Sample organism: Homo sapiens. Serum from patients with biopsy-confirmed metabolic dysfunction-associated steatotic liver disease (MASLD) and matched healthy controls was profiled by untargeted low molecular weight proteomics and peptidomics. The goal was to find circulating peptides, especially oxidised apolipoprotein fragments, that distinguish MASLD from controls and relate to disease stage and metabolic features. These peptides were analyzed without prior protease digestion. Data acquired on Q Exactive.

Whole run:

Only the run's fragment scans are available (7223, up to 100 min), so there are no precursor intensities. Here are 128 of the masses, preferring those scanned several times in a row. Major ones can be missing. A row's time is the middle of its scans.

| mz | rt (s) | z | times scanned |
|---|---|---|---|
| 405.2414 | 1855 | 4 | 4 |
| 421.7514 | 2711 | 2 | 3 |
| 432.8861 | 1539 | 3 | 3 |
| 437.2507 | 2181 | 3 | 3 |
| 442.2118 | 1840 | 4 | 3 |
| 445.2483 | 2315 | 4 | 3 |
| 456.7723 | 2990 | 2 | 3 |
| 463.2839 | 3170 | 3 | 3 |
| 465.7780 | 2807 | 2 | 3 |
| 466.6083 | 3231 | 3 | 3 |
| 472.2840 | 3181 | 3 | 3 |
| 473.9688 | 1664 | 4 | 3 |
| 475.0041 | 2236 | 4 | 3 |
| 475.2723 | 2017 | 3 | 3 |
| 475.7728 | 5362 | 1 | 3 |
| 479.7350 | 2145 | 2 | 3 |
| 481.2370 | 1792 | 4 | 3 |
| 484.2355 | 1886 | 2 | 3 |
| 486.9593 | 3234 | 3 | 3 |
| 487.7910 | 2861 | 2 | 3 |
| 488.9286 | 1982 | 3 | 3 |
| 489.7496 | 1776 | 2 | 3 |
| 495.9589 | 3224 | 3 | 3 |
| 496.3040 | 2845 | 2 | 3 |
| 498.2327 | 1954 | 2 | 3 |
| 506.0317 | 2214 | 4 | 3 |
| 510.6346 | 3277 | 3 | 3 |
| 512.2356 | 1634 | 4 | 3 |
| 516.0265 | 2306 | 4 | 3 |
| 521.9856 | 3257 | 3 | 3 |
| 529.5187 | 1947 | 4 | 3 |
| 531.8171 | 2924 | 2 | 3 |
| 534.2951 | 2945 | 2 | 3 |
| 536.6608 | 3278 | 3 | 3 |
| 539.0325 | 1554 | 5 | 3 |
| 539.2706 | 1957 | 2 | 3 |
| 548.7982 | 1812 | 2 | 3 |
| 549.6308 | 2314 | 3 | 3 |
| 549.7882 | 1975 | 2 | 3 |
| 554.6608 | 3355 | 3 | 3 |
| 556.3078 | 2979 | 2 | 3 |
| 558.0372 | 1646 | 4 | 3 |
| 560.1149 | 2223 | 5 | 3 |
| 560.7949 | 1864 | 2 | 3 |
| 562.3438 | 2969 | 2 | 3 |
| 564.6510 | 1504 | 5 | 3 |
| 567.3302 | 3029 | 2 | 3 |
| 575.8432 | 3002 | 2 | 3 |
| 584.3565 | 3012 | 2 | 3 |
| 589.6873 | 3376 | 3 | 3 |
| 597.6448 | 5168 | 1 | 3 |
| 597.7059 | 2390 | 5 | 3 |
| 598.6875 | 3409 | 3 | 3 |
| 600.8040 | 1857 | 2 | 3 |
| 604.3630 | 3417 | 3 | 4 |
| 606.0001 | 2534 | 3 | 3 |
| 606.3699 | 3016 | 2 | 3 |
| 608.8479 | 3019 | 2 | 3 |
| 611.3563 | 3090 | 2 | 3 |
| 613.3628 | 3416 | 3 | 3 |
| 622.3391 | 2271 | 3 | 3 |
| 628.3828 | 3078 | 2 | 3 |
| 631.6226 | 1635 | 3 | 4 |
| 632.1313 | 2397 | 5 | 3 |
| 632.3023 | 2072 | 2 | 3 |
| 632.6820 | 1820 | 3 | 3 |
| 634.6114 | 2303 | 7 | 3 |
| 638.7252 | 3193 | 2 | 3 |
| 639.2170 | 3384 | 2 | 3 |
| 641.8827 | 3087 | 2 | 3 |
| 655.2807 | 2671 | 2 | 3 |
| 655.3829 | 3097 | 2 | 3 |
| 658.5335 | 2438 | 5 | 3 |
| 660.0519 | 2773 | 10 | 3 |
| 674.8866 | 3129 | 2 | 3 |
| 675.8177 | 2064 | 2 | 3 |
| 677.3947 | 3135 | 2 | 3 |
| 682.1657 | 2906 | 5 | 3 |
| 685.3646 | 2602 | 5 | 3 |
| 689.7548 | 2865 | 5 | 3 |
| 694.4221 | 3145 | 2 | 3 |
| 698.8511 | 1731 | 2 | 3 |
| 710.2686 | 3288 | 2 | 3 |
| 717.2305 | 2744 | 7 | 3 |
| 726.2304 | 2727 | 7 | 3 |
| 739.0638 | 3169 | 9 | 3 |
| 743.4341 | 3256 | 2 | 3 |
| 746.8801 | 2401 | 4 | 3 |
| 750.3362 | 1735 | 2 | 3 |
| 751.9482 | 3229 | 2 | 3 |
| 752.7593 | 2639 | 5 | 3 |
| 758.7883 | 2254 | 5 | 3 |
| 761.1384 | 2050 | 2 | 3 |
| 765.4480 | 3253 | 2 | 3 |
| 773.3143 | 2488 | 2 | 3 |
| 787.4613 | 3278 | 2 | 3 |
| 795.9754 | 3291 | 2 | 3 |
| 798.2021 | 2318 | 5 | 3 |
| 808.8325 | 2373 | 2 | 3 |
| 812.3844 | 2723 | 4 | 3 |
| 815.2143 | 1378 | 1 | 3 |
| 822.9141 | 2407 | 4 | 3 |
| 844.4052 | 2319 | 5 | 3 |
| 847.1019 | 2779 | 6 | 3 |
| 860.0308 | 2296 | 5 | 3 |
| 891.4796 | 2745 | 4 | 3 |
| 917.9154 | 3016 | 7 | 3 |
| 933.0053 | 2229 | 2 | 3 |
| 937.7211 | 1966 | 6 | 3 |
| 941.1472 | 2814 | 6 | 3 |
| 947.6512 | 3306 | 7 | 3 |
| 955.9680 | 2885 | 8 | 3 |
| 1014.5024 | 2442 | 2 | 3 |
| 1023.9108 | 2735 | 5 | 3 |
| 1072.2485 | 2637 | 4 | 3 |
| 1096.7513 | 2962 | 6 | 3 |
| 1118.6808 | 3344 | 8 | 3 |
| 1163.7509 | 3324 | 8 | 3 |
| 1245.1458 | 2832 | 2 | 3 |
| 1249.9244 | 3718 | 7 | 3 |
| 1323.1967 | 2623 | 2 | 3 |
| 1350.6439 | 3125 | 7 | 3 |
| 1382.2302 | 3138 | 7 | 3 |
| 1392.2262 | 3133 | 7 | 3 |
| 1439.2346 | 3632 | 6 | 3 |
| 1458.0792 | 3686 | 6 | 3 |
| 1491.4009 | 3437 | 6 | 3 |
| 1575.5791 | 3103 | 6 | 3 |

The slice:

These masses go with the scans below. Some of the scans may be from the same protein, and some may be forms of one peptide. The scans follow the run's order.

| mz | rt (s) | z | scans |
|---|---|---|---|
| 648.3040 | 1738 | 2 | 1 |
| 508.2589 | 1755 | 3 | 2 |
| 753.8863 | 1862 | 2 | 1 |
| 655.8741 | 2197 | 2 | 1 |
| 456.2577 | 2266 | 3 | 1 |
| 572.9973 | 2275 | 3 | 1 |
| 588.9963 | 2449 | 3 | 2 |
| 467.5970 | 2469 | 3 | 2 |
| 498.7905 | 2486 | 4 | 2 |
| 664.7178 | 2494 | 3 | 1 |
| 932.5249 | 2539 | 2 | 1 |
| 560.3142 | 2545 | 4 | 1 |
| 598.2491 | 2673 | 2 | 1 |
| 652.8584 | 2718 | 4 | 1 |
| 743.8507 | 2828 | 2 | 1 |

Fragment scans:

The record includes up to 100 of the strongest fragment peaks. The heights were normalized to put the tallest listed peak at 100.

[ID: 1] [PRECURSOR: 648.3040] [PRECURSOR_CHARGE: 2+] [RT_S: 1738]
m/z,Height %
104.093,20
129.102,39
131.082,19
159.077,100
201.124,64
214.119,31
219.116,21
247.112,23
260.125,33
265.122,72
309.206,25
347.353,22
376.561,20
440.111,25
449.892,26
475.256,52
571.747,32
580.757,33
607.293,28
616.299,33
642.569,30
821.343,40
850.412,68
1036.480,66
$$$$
Top candidate: TGTGESKC[Carbamidomethyl]PLM[Oxidation]V (high, 90%)
From: Transthyretin (TTR, P02766)
Matched peaks: y2 = 265.12, y4 = 475.26, y7 = 850.41, y9 = 1036.48, b2 = 159.08, b3 = 260.13, b8 = 821.34, y2-CH4SO = 201.12, y2-H2O = 247.11, b11-H2O^2 = 580.76, a2 = 131.08, prec-CH4SO^2 = 616.30

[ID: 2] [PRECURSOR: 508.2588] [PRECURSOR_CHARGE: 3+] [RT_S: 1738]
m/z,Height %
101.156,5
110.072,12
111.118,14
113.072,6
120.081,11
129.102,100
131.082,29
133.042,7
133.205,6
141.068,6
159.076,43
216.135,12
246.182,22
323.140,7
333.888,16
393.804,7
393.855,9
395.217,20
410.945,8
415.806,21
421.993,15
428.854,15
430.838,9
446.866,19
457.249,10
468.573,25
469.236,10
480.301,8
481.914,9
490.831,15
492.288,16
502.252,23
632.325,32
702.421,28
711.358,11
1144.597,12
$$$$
Relative to scan 1, the neutral mass is about 227.16 Da heavier. The peaks in common include that scan's b2. Shifted by that mass: scan 1's y2 to 492.29 (y4 here), y4 to 702.42 (y6 here).
Top candidate: TGTGESKC[Carbamidomethyl]PLM[Oxidation]VKV (high, 90%)
From: Transthyretin (TTR, P02766)
Matched peaks: y2 = 246.18, y4 = 492.29, y6 = 702.42, y11^2 = 632.33, y13^2 = 711.36, b2 = 159.08, b2-H2O = 141.07, a2 = 131.08, prec-H2O^3 = 502.25, int PLM[Oxidation]V = 457.25, immonium C(cam) = 133.04

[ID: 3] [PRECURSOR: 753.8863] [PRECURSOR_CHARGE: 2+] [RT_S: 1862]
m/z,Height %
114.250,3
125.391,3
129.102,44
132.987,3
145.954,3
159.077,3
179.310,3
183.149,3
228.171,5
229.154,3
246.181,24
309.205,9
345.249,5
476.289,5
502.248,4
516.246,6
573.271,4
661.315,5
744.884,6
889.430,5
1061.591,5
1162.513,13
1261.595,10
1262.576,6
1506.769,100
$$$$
Against scan 2, the neutral mass is about 16.00 Da lighter. Shared peaks include scan 2's b2 and y2. Moved by the same mass: that scan's y4 to 476.29.
Top candidate: TGTGESKC[Carbamidomethyl]PLMVKV (high, 90%)
From: Transthyretin (TTR, P02766)
Matched peaks: y2 = 246.18, y3 = 345.25, y4 = 476.29, y9 = 1061.59, b2 = 159.08, b7 = 661.32, b10^2 = 516.25, b11 = 1162.51, b12 = 1261.60, y2-H2O = 228.17, y2-NH3 = 229.15, prec-H2O^2 = 744.88, prec = 1506.77

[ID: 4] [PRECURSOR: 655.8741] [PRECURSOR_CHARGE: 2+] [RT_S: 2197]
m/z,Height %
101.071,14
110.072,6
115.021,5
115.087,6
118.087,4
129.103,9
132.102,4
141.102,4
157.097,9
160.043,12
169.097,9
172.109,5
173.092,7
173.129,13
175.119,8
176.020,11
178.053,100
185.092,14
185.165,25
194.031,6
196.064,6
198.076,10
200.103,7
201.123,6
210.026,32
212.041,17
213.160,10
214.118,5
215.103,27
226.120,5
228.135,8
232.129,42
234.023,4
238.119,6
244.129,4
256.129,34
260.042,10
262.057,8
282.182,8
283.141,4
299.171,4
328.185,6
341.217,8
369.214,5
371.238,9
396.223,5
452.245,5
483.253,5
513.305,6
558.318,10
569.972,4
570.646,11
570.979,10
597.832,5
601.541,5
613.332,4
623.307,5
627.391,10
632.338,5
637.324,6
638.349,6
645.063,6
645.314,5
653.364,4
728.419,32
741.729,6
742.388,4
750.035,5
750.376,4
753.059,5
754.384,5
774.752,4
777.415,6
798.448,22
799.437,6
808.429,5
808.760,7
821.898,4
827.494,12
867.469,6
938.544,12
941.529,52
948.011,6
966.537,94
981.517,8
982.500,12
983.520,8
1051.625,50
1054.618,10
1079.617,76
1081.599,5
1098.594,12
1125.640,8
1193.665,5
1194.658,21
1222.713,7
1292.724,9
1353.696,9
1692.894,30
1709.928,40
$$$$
Top candidate: VLDAVRGSPAINV (very high, 99%)
From: Transthyretin (TTR, P02766)
Matched peaks: y1 = 118.09, y2 = 232.13, y5 = 513.31, y11 = 1098.59, b2 = 213.16, b3 = 328.19, b8 = 798.45, b10 = 966.54, b11 = 1079.62, b12 = 1193.67, y2-H2O = 214.12, y2-NH3 = 215.10, y12-NH3 = 1194.66, y12-NH3^2 = 597.83, a2 = 185.17, a10 = 938.54, a11 = 1051.63, int SPA-H2O = 238.12, int SPA = 256.13, int PAI = 282.18, int AIN = 299.17, int SPAI = 369.21, int PAIN = 396.22

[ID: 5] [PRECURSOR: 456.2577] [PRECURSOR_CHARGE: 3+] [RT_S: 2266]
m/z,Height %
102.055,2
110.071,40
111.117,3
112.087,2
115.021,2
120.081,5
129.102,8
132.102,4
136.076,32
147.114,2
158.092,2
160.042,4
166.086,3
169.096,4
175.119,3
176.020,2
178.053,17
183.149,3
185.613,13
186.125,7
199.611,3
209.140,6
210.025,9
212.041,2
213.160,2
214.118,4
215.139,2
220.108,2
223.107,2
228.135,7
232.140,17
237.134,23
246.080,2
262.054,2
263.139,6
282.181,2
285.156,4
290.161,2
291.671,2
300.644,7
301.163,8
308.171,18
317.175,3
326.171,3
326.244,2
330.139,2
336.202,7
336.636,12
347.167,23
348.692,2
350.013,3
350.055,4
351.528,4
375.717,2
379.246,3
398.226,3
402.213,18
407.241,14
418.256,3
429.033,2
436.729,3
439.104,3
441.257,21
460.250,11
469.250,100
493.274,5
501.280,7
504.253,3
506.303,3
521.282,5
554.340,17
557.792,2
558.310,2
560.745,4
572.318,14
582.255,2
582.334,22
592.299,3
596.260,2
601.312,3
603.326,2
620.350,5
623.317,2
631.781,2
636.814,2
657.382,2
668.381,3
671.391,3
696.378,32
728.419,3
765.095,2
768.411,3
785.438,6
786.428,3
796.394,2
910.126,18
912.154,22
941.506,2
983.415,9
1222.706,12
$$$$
Top candidate: RGSPAINVAVHVF (very high, 99%)
From: Transthyretin (TTR, P02766)
Matched peaks: y1 = 166.09, y3 = 402.21, y4 = 501.28, y5 = 572.32, y6 = 671.39, y7 = 785.44, b3 = 301.16, b4^2 = 199.61, b5 = 469.25, b6 = 582.33, b6^2 = 291.67, b7 = 696.38, b7^2 = 348.69, b8^2 = 398.23, y7-NH3 = 768.41, a5 = 441.26, a6 = 554.34, a7 = 668.38, int PAI = 282.18, int NVA = 285.16, int AVH = 308.17, int VHV = 336.20, int VAVH = 407.24, immonium H = 110.07, immonium R-NH3 = 112.09, immonium F = 120.08

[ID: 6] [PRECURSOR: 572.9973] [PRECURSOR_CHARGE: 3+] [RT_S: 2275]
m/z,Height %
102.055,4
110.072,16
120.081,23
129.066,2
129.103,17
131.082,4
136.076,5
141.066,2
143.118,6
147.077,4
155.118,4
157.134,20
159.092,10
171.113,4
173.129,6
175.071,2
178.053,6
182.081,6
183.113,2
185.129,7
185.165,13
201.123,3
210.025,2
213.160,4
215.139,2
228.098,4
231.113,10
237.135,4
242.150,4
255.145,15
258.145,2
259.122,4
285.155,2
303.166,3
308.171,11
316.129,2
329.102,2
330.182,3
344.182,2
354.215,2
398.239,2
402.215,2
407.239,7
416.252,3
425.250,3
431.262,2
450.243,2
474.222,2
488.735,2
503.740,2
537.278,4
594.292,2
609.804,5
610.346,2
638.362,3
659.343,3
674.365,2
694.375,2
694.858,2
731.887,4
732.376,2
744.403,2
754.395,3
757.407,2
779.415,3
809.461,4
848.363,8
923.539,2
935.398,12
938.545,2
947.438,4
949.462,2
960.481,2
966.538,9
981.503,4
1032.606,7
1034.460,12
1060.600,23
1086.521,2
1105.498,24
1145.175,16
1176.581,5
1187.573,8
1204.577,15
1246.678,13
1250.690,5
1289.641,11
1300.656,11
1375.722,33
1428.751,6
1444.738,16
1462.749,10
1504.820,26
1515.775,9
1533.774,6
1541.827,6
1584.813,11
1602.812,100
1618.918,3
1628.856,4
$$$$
Relative to scan 4, this peptide measures about 406.24 Da heavier. Shared peaks include that scan's b2 and b10. Shifted by that mass: scan 4's y2 to 638.36 (y6 here), y11 to 1504.82 (y15 here).
Top candidate: VLDAVRGSPAINVAVHV (high, 90%)
From: Transthyretin (TTR, P02766)
Matched peaks: y2 = 255.15, y3 = 354.22, y4 = 425.25, y6 = 638.36, y12^2 = 610.35, y15 = 1504.82, y16^2 = 809.46, b2 = 213.16, b10 = 966.54, y2-H2O = 237.14, y4-H2O = 407.24, y15-NH3^2 = 744.40, a2 = 185.17, a10 = 938.55, immonium H = 110.07

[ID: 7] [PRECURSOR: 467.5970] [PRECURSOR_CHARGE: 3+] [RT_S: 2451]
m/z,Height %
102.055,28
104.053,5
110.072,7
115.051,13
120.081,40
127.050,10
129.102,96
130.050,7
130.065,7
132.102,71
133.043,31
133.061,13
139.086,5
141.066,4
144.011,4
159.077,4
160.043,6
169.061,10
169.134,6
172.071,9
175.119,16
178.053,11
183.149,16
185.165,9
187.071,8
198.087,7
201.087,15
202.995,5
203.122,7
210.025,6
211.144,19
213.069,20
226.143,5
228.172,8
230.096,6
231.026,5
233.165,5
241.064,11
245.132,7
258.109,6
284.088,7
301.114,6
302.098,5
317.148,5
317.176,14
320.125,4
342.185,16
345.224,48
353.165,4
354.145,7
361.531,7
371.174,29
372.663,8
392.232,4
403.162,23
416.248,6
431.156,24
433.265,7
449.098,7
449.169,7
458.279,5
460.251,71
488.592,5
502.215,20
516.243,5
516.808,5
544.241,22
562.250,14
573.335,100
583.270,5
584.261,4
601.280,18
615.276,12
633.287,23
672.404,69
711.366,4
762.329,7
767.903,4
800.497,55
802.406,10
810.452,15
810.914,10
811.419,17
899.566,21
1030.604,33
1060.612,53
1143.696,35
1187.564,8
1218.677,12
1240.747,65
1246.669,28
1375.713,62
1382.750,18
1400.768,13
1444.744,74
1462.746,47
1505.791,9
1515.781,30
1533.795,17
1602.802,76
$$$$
Top candidate: C[Carbamidomethyl]PLMVKVLDAVR (very high, 99%)
From: Transthyretin (TTR, P02766)
Matched peaks: y1 = 175.12, y3 = 345.22, y4 = 460.25, y5 = 573.34, y6 = 672.40, y7 = 800.50, y8 = 899.57, y9 = 1030.60, y10 = 1143.70, y11 = 1240.75, b3 = 371.17, b4 = 502.22, b5 = 601.28, b3-H2O = 353.17, b5-H2O = 583.27, b6-H2O = 711.37, b7-NH3 = 811.42, a1 = 133.04, a2 = 230.10, prec = 1400.77, int PLM = 342.19, int MVKV = 458.28, immonium M = 104.05

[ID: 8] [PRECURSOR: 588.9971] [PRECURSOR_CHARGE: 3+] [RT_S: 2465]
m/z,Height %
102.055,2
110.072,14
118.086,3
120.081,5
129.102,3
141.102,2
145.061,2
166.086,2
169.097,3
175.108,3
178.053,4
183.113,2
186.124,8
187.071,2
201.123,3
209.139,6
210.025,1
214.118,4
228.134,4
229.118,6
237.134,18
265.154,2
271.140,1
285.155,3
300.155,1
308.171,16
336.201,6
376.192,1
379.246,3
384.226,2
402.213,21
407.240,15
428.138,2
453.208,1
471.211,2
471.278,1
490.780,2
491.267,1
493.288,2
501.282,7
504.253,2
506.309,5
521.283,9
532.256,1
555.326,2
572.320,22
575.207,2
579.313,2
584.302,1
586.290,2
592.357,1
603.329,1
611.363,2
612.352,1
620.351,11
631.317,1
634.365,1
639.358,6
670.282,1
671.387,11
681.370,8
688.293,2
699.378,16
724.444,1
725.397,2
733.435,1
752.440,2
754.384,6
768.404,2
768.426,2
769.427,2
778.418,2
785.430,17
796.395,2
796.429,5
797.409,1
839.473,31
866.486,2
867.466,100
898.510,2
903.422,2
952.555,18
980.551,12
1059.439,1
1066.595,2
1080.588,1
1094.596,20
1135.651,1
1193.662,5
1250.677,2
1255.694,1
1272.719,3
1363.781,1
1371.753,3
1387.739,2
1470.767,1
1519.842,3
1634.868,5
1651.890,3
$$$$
Compared with scan 5, the neutral mass is about 398.22 Da heavier. Shared peaks include scan 5's y1, y3, y4, y5, y6 and y7. Shifted by that mass, divided by the ion's charge: that scan's b3 to 699.38 (b7 here), b5 to 867.47 (b9 here), b6 to 980.55 (b10 here), b6^2 to 490.78 (b10^2 here), b7 to 1094.60 (b11 here).
Top candidate: LDAVRGSPAINVAVHVF (very high, 99%)
From: Transthyretin (TTR, P02766)
Matched peaks: y1 = 166.09, y2 = 265.15, y3 = 402.21, y4 = 501.28, y5 = 572.32, y6 = 671.39, y6^2 = 336.20, y7 = 785.43, y8 = 898.51, y10 = 1066.60, y16 = 1651.89, b2 = 229.12, b3 = 300.16, b5 = 555.33, b6 = 612.35, b7 = 699.38, b8 = 796.43, b9 = 867.47, b10 = 980.55, b10^2 = 490.78, b11 = 1094.60, b12 = 1193.66, y7-NH3 = 768.40, y15-NH3 = 1519.84, y16-NH3 = 1634.87, b7-H2O = 681.37, b8-H2O = 778.42, a2 = 201.12, a9 = 839.47, a10 = 952.56, int PA-CO = 141.10, int GS = 145.06, int PA = 169.10, int NV-CO = 186.12, int DA = 187.07, int VH-CO = 209.14, int NV = 214.12, int IN = 228.13, int VH = 237.13, int NVA = 285.16, int AVH = 308.17, int NVAV = 384.23, int VAVH = 407.24, immonium H = 110.07, immonium F = 120.08

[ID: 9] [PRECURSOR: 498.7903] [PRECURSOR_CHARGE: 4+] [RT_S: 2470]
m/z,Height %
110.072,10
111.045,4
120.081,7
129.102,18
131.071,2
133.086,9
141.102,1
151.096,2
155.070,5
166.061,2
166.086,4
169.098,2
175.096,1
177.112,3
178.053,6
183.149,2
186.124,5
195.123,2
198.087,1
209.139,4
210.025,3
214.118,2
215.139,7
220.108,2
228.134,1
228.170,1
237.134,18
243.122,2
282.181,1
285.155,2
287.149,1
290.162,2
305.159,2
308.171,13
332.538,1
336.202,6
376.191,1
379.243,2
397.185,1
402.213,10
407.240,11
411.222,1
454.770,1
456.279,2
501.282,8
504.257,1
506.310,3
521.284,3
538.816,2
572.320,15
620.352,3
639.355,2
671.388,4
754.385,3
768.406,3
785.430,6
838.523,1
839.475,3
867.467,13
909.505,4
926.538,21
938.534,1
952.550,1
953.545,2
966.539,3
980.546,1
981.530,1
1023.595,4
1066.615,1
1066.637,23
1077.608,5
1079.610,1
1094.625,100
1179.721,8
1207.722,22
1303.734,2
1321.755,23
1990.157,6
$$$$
Relative to scan 8, the neutral mass is about 227.16 Da heavier. Shared peaks include scan 8's y1, y3, y4, y5, y6, y6^2, y7 and y10. Shifted by that mass: scan 8's b2 to 456.28 (b4 here), b7 to 926.54 (b9 here), b8 to 1023.60 (b10 here), b9 to 1094.63 (b11 here), b10 to 1207.72 (b12 here).
Top candidate: KVLDAVRGSPAINVAVHVF (very high, 99%)
From: Transthyretin (TTR, P02766)
Matched peaks: y1 = 166.09, y3 = 402.21, y4 = 501.28, y5 = 572.32, y6 = 671.39, y6^2 = 336.20, y7 = 785.43, y10 = 1066.62, b2 = 228.17, b4 = 456.28, b9 = 926.54, b10 = 1023.60, b11 = 1094.63, b12 = 1207.72, b13 = 1321.76, y7-NH3 = 768.41, b9-NH3 = 909.51, b9-H2O^2 = 454.77, b11-NH3 = 1077.61, b11-H2O^2 = 538.82, a11 = 1066.64, a12 = 1179.72, int PA-CO = 141.10, int PA = 169.10, int NV-CO = 186.12, int VH-CO = 209.14, int NV = 214.12, int IN = 228.13, int VH = 237.13, int PAI = 282.18, int NVA = 285.16, int AVH = 308.17, int VAVH = 407.24, immonium H = 110.07, immonium F = 120.08

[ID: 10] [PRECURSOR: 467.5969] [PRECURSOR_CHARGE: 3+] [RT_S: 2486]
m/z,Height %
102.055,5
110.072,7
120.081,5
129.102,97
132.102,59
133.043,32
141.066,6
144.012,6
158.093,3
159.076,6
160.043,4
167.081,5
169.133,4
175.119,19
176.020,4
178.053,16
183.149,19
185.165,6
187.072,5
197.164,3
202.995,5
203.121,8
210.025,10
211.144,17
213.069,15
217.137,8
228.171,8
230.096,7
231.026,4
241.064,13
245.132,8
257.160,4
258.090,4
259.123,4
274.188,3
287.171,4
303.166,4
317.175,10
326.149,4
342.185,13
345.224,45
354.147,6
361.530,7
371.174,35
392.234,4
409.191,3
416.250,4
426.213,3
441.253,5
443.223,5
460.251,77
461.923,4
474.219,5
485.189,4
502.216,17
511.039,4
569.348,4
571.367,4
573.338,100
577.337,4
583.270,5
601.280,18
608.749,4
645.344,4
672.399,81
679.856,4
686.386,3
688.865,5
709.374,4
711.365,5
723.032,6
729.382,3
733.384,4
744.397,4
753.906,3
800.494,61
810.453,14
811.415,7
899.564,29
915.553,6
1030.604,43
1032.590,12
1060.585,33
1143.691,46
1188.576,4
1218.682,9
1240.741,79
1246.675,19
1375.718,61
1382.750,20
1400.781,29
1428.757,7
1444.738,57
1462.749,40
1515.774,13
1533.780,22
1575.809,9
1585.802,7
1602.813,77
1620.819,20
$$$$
The same precursor as scan 7. Shared peaks include that scan's y4, y5, y6, y7, y8, y9, y10 and y11.
Top candidate: C[Carbamidomethyl]PLMVKVLDAVR (very high, 99%)
From: Transthyretin (TTR, P02766)
Matched peaks: y1 = 175.12, y2 = 274.19, y3 = 345.22, y4 = 460.25, y5 = 573.34, y5^2 = 287.17, y6 = 672.40, y7 = 800.49, y8 = 899.56, y9 = 1030.60, y10 = 1143.69, y11 = 1240.74, b2 = 258.09, b3 = 371.17, b4 = 502.22, b5 = 601.28, b6 = 729.38, y1-NH3 = 158.09, y2-NH3 = 257.16, y4-NH3 = 443.22, y7-NH3^2 = 392.23, b5-H2O = 583.27, b6-H2O = 711.37, b7-NH3 = 811.42, a1 = 133.04, a2 = 230.10, a4 = 474.22, prec-NH3^3 = 461.92, int DA-CO = 159.08, int PL-CO = 183.15, int DA = 187.07, int PL = 211.14, int LM-CO = 217.14, int VK = 228.17, int LM = 245.13, int PLM = 342.19, int PLMV = 441.25, int PLMVK = 569.35

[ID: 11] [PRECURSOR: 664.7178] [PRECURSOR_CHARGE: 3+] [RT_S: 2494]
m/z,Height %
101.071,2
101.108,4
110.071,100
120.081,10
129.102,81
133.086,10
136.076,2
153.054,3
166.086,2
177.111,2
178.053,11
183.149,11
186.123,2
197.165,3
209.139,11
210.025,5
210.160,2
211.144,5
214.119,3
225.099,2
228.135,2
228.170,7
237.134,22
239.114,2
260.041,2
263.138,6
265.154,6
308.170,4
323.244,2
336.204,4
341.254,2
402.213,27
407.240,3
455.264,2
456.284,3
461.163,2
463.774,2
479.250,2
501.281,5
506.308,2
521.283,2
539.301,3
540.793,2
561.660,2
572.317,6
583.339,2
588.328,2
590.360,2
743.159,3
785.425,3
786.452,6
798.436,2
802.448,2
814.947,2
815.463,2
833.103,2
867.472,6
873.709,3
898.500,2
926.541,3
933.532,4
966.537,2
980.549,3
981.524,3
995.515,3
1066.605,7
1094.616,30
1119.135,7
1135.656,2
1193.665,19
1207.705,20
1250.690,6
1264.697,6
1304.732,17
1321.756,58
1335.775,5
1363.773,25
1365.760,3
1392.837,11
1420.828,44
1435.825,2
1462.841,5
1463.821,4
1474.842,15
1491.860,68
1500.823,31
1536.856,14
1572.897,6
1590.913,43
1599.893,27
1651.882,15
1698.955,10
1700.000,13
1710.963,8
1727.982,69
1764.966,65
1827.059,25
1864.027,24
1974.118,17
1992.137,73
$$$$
Same neutral mass as scan 9, at another charge and at about the same time. Shared peaks include that scan's b12, b13, y1, y3, y4, y5, y7 and y10.
Top candidate: KVLDAVRGSPAINVAVHVF (very high, 99%)
From: Transthyretin (TTR, P02766)
Matched peaks: y1 = 166.09, y2 = 265.15, y3 = 402.21, y4 = 501.28, y5 = 572.32, y7 = 785.43, y8 = 898.50, y10 = 1066.61, y15 = 1536.86, y16 = 1651.88, y17 = 1764.97, y18 = 1864.03, b2 = 228.17, b3 = 341.25, b4 = 456.28, b9 = 926.54, b9^2 = 463.77, b11 = 1094.62, b12 = 1207.71, b13 = 1321.76, b14 = 1420.83, b15 = 1491.86, b16 = 1590.91, b17 = 1727.98, b18 = 1827.06, b2-H2O = 210.16, b2-NH3 = 211.14, b3-H2O = 323.24, b9-NH3^2 = 455.26, b11-NH3^2 = 539.30, b13-NH3 = 1304.73, b15-NH3 = 1474.84, b16-H2O = 1572.90, b17-NH3 = 1710.96, a1 = 101.11, a14 = 1392.84, a17 = 1700.00, prec = 1992.14, int NV-CO = 186.12, int VH-CO = 209.14, int NV = 214.12, int IN = 228.14, int VH = 237.13, int AVH = 308.17, int VHV = 336.20, int VAVH = 407.24, immonium H = 110.07, immonium F = 120.08

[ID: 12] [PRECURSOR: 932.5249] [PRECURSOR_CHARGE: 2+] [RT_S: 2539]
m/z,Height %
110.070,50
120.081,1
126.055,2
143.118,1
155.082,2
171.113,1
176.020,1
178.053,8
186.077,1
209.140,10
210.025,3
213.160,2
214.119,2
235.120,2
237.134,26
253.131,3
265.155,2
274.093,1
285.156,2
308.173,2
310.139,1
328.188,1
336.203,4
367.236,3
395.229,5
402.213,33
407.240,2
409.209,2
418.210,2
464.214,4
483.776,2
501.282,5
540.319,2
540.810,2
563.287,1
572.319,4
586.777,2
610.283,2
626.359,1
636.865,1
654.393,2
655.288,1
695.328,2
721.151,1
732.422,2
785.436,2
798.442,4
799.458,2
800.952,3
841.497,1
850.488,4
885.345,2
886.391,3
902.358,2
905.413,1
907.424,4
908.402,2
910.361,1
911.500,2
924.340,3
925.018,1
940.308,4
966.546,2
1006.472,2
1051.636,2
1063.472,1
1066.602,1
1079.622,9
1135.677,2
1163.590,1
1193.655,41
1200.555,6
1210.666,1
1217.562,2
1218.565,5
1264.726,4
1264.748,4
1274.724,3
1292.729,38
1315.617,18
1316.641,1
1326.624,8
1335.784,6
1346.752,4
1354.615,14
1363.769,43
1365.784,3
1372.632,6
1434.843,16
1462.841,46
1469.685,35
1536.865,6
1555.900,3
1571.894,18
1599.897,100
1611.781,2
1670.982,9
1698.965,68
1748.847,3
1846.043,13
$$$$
Compared with scan 8, the neutral mass is about 99.07 Da heavier. The peaks in common include scan 8's y2, y3, y4, y5, y7 and y10. Shifted by that mass: that scan's b2 to 328.19 (b3 here), b5 to 654.39 (b6 here), b7 to 798.44 (b8 here), b9 to 966.55 (b10 here), b10 to 1079.62 (b11 here).
Top candidate: VLDAVRGSPAINVAVHVF (very high, 99%)
From: Transthyretin (TTR, P02766)
Matched peaks: y2 = 265.16, y3 = 402.21, y4 = 501.28, y5 = 572.32, y7 = 785.44, y10 = 1066.60, y12 = 1210.67, y15 = 1536.87, b2 = 213.16, b3 = 328.19, b6 = 654.39, b8 = 798.44, b10 = 966.55, b10^2 = 483.78, b11 = 1079.62, b11^2 = 540.32, b12 = 1193.66, b13 = 1292.73, b14 = 1363.77, b15 = 1462.84, b16 = 1599.90, b17 = 1698.97, b13-H2O = 1274.72, b14-NH3 = 1346.75, a15 = 1434.84, a16 = 1571.89, a17 = 1670.98, int AV-CO = 143.12, int AV = 171.11, int VH-CO = 209.14, int NV = 214.12, int VH = 237.13, int NVA = 285.16, int AVH = 308.17, int VHV = 336.20, int VAVH = 407.24, immonium H = 110.07, immonium F = 120.08

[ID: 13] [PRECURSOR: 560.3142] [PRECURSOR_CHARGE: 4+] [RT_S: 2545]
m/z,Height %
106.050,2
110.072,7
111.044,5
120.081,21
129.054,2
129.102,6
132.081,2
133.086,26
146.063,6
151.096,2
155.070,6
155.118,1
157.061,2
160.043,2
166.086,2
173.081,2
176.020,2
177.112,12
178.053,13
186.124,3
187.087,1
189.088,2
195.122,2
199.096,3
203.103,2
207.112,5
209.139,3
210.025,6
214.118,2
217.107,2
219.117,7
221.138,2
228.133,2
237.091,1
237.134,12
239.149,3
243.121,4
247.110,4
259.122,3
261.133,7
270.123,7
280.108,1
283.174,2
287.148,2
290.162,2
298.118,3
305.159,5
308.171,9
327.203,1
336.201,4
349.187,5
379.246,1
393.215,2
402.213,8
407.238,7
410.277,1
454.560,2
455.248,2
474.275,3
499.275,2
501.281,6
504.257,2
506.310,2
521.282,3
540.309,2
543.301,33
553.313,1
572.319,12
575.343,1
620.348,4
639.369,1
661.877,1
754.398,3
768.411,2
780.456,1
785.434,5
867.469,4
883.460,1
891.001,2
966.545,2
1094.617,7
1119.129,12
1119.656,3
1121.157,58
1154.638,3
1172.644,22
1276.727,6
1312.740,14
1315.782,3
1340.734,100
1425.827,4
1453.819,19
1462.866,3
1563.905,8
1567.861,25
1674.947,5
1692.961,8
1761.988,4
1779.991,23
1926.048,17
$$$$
Against scan 9, this peptide measures about 246.10 Da heavier. Recurring here: scan 9's y1, y3, y4, y5, y6^2 and y7. Shifted by that mass: scan 9's b2 to 474.28 (b4 here), b9 to 1172.64 (b11 here), b11 to 1340.73 (b13 here), b12 to 1453.82 (b14 here), b13 to 1567.86 (b15 here).
Top candidate: M[Oxidation]VKVLDAVRGSPAINVAVHVF (very high, 99%)
From: Transthyretin (TTR, P02766)
Matched peaks: y1 = 166.09, y3 = 402.21, y4 = 501.28, y5 = 572.32, y6^2 = 336.20, y7 = 785.43, y7^2 = 393.22, b2 = 247.11, b4 = 474.28, b11 = 1172.64, b13 = 1340.73, b14 = 1453.82, b15 = 1567.86, y7-NH3 = 768.41, b4-CH4SO = 410.28, b11-H2O = 1154.64, b13-CH4SO = 1276.73, a2 = 219.12, a13 = 1312.74, a14 = 1425.83, int NV-CO = 186.12, int VH-CO = 209.14, int NV = 214.12, int IN = 228.13, int VH = 237.13, int AVH = 308.17, int INV = 327.20, int VAVH = 407.24, immonium H = 110.07, immonium F = 120.08

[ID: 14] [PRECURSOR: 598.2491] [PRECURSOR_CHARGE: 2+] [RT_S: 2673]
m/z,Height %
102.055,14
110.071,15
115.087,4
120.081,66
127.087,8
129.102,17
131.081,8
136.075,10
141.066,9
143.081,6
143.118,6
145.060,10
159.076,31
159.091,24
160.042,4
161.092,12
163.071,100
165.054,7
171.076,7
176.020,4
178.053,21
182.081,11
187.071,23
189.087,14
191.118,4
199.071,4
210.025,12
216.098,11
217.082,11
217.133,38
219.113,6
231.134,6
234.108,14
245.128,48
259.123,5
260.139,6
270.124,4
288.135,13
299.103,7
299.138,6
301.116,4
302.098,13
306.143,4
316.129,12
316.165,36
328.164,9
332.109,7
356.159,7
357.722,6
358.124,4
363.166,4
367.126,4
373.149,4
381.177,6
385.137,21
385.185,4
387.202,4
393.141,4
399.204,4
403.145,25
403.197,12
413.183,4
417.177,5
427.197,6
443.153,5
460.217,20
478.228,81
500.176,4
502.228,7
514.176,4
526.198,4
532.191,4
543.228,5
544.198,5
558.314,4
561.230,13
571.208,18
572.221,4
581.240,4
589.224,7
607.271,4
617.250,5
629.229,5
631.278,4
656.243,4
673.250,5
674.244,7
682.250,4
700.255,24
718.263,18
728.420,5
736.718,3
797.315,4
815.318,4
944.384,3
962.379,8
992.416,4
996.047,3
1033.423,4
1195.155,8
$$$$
Top candidate: ADDTWEPFASG (very high, 99%)
From: Transthyretin (TTR, P02766)
Matched peaks: y2 = 163.07, y3 = 234.11, y4 = 381.18, y5 = 478.23, y6 = 607.27, b2 = 187.07, b3 = 302.10, b4 = 403.15, b5 = 589.22, b6 = 718.26, b7 = 815.32, b8 = 962.38, b9 = 1033.42, y2-H2O = 145.06, y3-H2O = 216.10, y4-H2O = 363.17, y5-H2O = 460.22, b4-H2O = 385.14, b5-H2O = 571.21, b6-H2O = 700.26, b7-H2O = 797.32, b8-H2O = 944.38, a2 = 159.08, a5 = 561.23, int DT-CO = 189.09, int FA-CO = 191.12, int DT-H2O = 199.07, int DT = 217.08, int PF-CO = 217.13, int FA = 219.11, int PF = 245.13, int TW-CO = 260.14, int TW-H2O = 270.12, int TW = 288.14, int FAS = 306.14, int WE = 316.13, int PFA = 316.17, int DDT = 332.11, int PFAS = 403.20, int WEP = 413.18, int TWE = 417.18, immonium E = 102.06, immonium F = 120.08, immonium W = 159.09

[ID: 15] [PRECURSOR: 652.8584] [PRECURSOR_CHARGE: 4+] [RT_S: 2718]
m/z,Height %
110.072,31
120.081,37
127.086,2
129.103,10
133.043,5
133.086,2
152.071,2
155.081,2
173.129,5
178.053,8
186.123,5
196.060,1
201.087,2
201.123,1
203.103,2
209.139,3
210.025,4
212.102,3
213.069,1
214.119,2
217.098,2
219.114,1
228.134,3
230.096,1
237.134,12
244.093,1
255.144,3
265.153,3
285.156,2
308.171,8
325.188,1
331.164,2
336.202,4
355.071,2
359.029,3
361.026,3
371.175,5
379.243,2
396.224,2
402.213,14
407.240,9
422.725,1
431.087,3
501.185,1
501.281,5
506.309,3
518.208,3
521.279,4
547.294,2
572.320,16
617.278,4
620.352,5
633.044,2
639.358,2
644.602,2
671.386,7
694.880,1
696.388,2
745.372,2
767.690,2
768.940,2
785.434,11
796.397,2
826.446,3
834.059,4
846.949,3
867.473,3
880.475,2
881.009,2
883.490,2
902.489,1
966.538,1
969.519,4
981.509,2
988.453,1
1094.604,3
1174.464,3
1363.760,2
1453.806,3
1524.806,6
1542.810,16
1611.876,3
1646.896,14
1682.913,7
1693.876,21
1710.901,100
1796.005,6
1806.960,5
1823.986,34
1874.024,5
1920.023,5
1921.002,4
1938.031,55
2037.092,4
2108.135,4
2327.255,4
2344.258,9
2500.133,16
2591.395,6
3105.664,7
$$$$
Compared with scan 13, the neutral mass is about 370.18 Da heavier. The peaks in common include scan 13's y3, y4, y5 and y7. Shifted by that mass: that scan's b2 to 617.28 (b5 here), b11 to 1542.81 (b14 here), b13 to 1710.90 (b16 here), b14 to 1823.99 (b17 here), b15 to 1938.03 (b18 here).
Top candidate: C[Carbamidomethyl]PLM[Oxidation]VKVLDAVRGSPAINVAVHVF (very high, 99%)
From: Transthyretin (TTR, P02766)
Matched peaks: y2 = 265.15, y3 = 402.21, y4 = 501.28, y5 = 572.32, y6 = 671.39, y7 = 785.43, y15^2 = 768.94, y16^2 = 826.45, b3 = 371.18, b4 = 518.21, b5 = 617.28, b6 = 745.37, b7^2 = 422.73, b14 = 1542.81, b15^3 = 547.29, b16 = 1710.90, b17 = 1823.99, b18 = 1938.03, b18^2 = 969.52, b19 = 2037.09, b20 = 2108.14, b22 = 2344.26, b14-H2O = 1524.81, b16-CH4SO = 1646.90, b16-NH3 = 1693.88, b16-H2O^2 = 846.95, b17-NH3 = 1806.96, b18-CH4SO = 1874.02, b18-H2O = 1920.02, b18-NH3 = 1921.00, a1 = 133.04, a2 = 230.10, a16 = 1682.91, int NV-CO = 186.12, int VH-CO = 209.14, int NV = 214.12, int IN = 228.13, int VH = 237.13, int NVA = 285.16, int AVH = 308.17, int VHV = 336.20, int PAIN = 396.22, int VAVH = 407.24, immonium H = 110.07, immonium F = 120.08

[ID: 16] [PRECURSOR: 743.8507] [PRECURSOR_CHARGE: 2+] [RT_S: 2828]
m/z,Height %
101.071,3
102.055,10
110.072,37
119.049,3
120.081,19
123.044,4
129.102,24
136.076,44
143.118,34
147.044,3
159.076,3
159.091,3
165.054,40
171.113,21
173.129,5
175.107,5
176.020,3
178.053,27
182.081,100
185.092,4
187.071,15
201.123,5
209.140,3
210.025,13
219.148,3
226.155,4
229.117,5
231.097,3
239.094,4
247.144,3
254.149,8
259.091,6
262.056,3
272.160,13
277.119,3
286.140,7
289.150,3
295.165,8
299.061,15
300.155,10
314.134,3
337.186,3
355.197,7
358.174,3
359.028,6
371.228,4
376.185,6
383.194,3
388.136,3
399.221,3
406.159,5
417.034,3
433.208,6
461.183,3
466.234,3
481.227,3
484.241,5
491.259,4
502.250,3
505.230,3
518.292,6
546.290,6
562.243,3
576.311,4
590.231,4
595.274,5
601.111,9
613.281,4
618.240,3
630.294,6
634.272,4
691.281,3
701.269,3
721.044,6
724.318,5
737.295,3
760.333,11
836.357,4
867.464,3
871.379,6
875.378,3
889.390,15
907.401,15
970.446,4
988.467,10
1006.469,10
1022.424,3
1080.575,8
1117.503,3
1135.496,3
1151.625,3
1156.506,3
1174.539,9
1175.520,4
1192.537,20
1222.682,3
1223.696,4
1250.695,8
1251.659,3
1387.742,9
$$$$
Top candidate: GLTTEEEFVEGIY (very high, 99%)
From: Transthyretin (TTR, P02766)
Matched peaks: y1 = 182.08, y2 = 295.17, y4 = 481.23, b2 = 171.11, b3 = 272.16, b5 = 502.25, b7 = 760.33, b8 = 907.40, b9 = 1006.47, b11 = 1192.54, b3-H2O = 254.15, b4-H2O = 355.20, b5-H2O = 484.24, b6-H2O = 613.28, b8-H2O = 889.39, b9-H2O = 988.47, b10-H2O = 1117.50, a2 = 143.12, int EG-CO = 159.08, int EG = 187.07, int VE-CO = 201.12, int FV-CO = 219.15, int VE = 229.12, int TE = 231.10, int FV = 247.14, int EE = 259.09, int EF = 277.12, int VEG = 286.14, int EGI = 300.16, int EFV-H2O = 358.17, int EFV = 376.19, int EEE = 388.14, int VEGI = 399.22, int EEF = 406.16, int FVEG = 433.21, int TTEE = 461.18, int EEFV = 505.23, immonium E = 102.06, immonium F = 120.08, immonium Y = 136.08

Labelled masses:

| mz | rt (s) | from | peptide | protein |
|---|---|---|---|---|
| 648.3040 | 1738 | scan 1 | TGTGESKC[Carbamidomethyl]PLM[Oxidation]V | TTR |
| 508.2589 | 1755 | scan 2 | TGTGESKC[Carbamidomethyl]PLM[Oxidation]VKV | TTR |
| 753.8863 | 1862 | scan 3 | TGTGESKC[Carbamidomethyl]PLMVKV | TTR |
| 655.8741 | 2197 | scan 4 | VLDAVRGSPAINV | TTR |
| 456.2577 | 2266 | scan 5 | RGSPAINVAVHVF | TTR |
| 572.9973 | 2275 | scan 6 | VLDAVRGSPAINVAVHV | TTR |
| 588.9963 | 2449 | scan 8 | LDAVRGSPAINVAVHVF | TTR |
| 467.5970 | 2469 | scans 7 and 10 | C[Carbamidomethyl]PLMVKVLDAVR | TTR |
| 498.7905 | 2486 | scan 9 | KVLDAVRGSPAINVAVHVF | TTR |
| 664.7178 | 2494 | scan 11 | KVLDAVRGSPAINVAVHVF | TTR |
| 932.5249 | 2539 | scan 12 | VLDAVRGSPAINVAVHVF | TTR |
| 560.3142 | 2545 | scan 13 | M[Oxidation]VKVLDAVRGSPAINVAVHVF | TTR |
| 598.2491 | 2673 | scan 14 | ADDTWEPFASG | TTR |
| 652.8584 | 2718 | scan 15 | C[Carbamidomethyl]PLM[Oxidation]VKVLDAVRGSPAINVAVHVF | TTR |
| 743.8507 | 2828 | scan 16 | GLTTEEEFVEGIY | TTR |

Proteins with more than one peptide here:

- Scans 1, 2, 3, 4, 5, 6, 7, 8, 9, 10, 11, 12, 13, 14, 15 and 16: 13 peptides of Transthyretin (TTR, P02766). These scans cover residues 23-53, 57-67 and 77-89 of its 147 residues.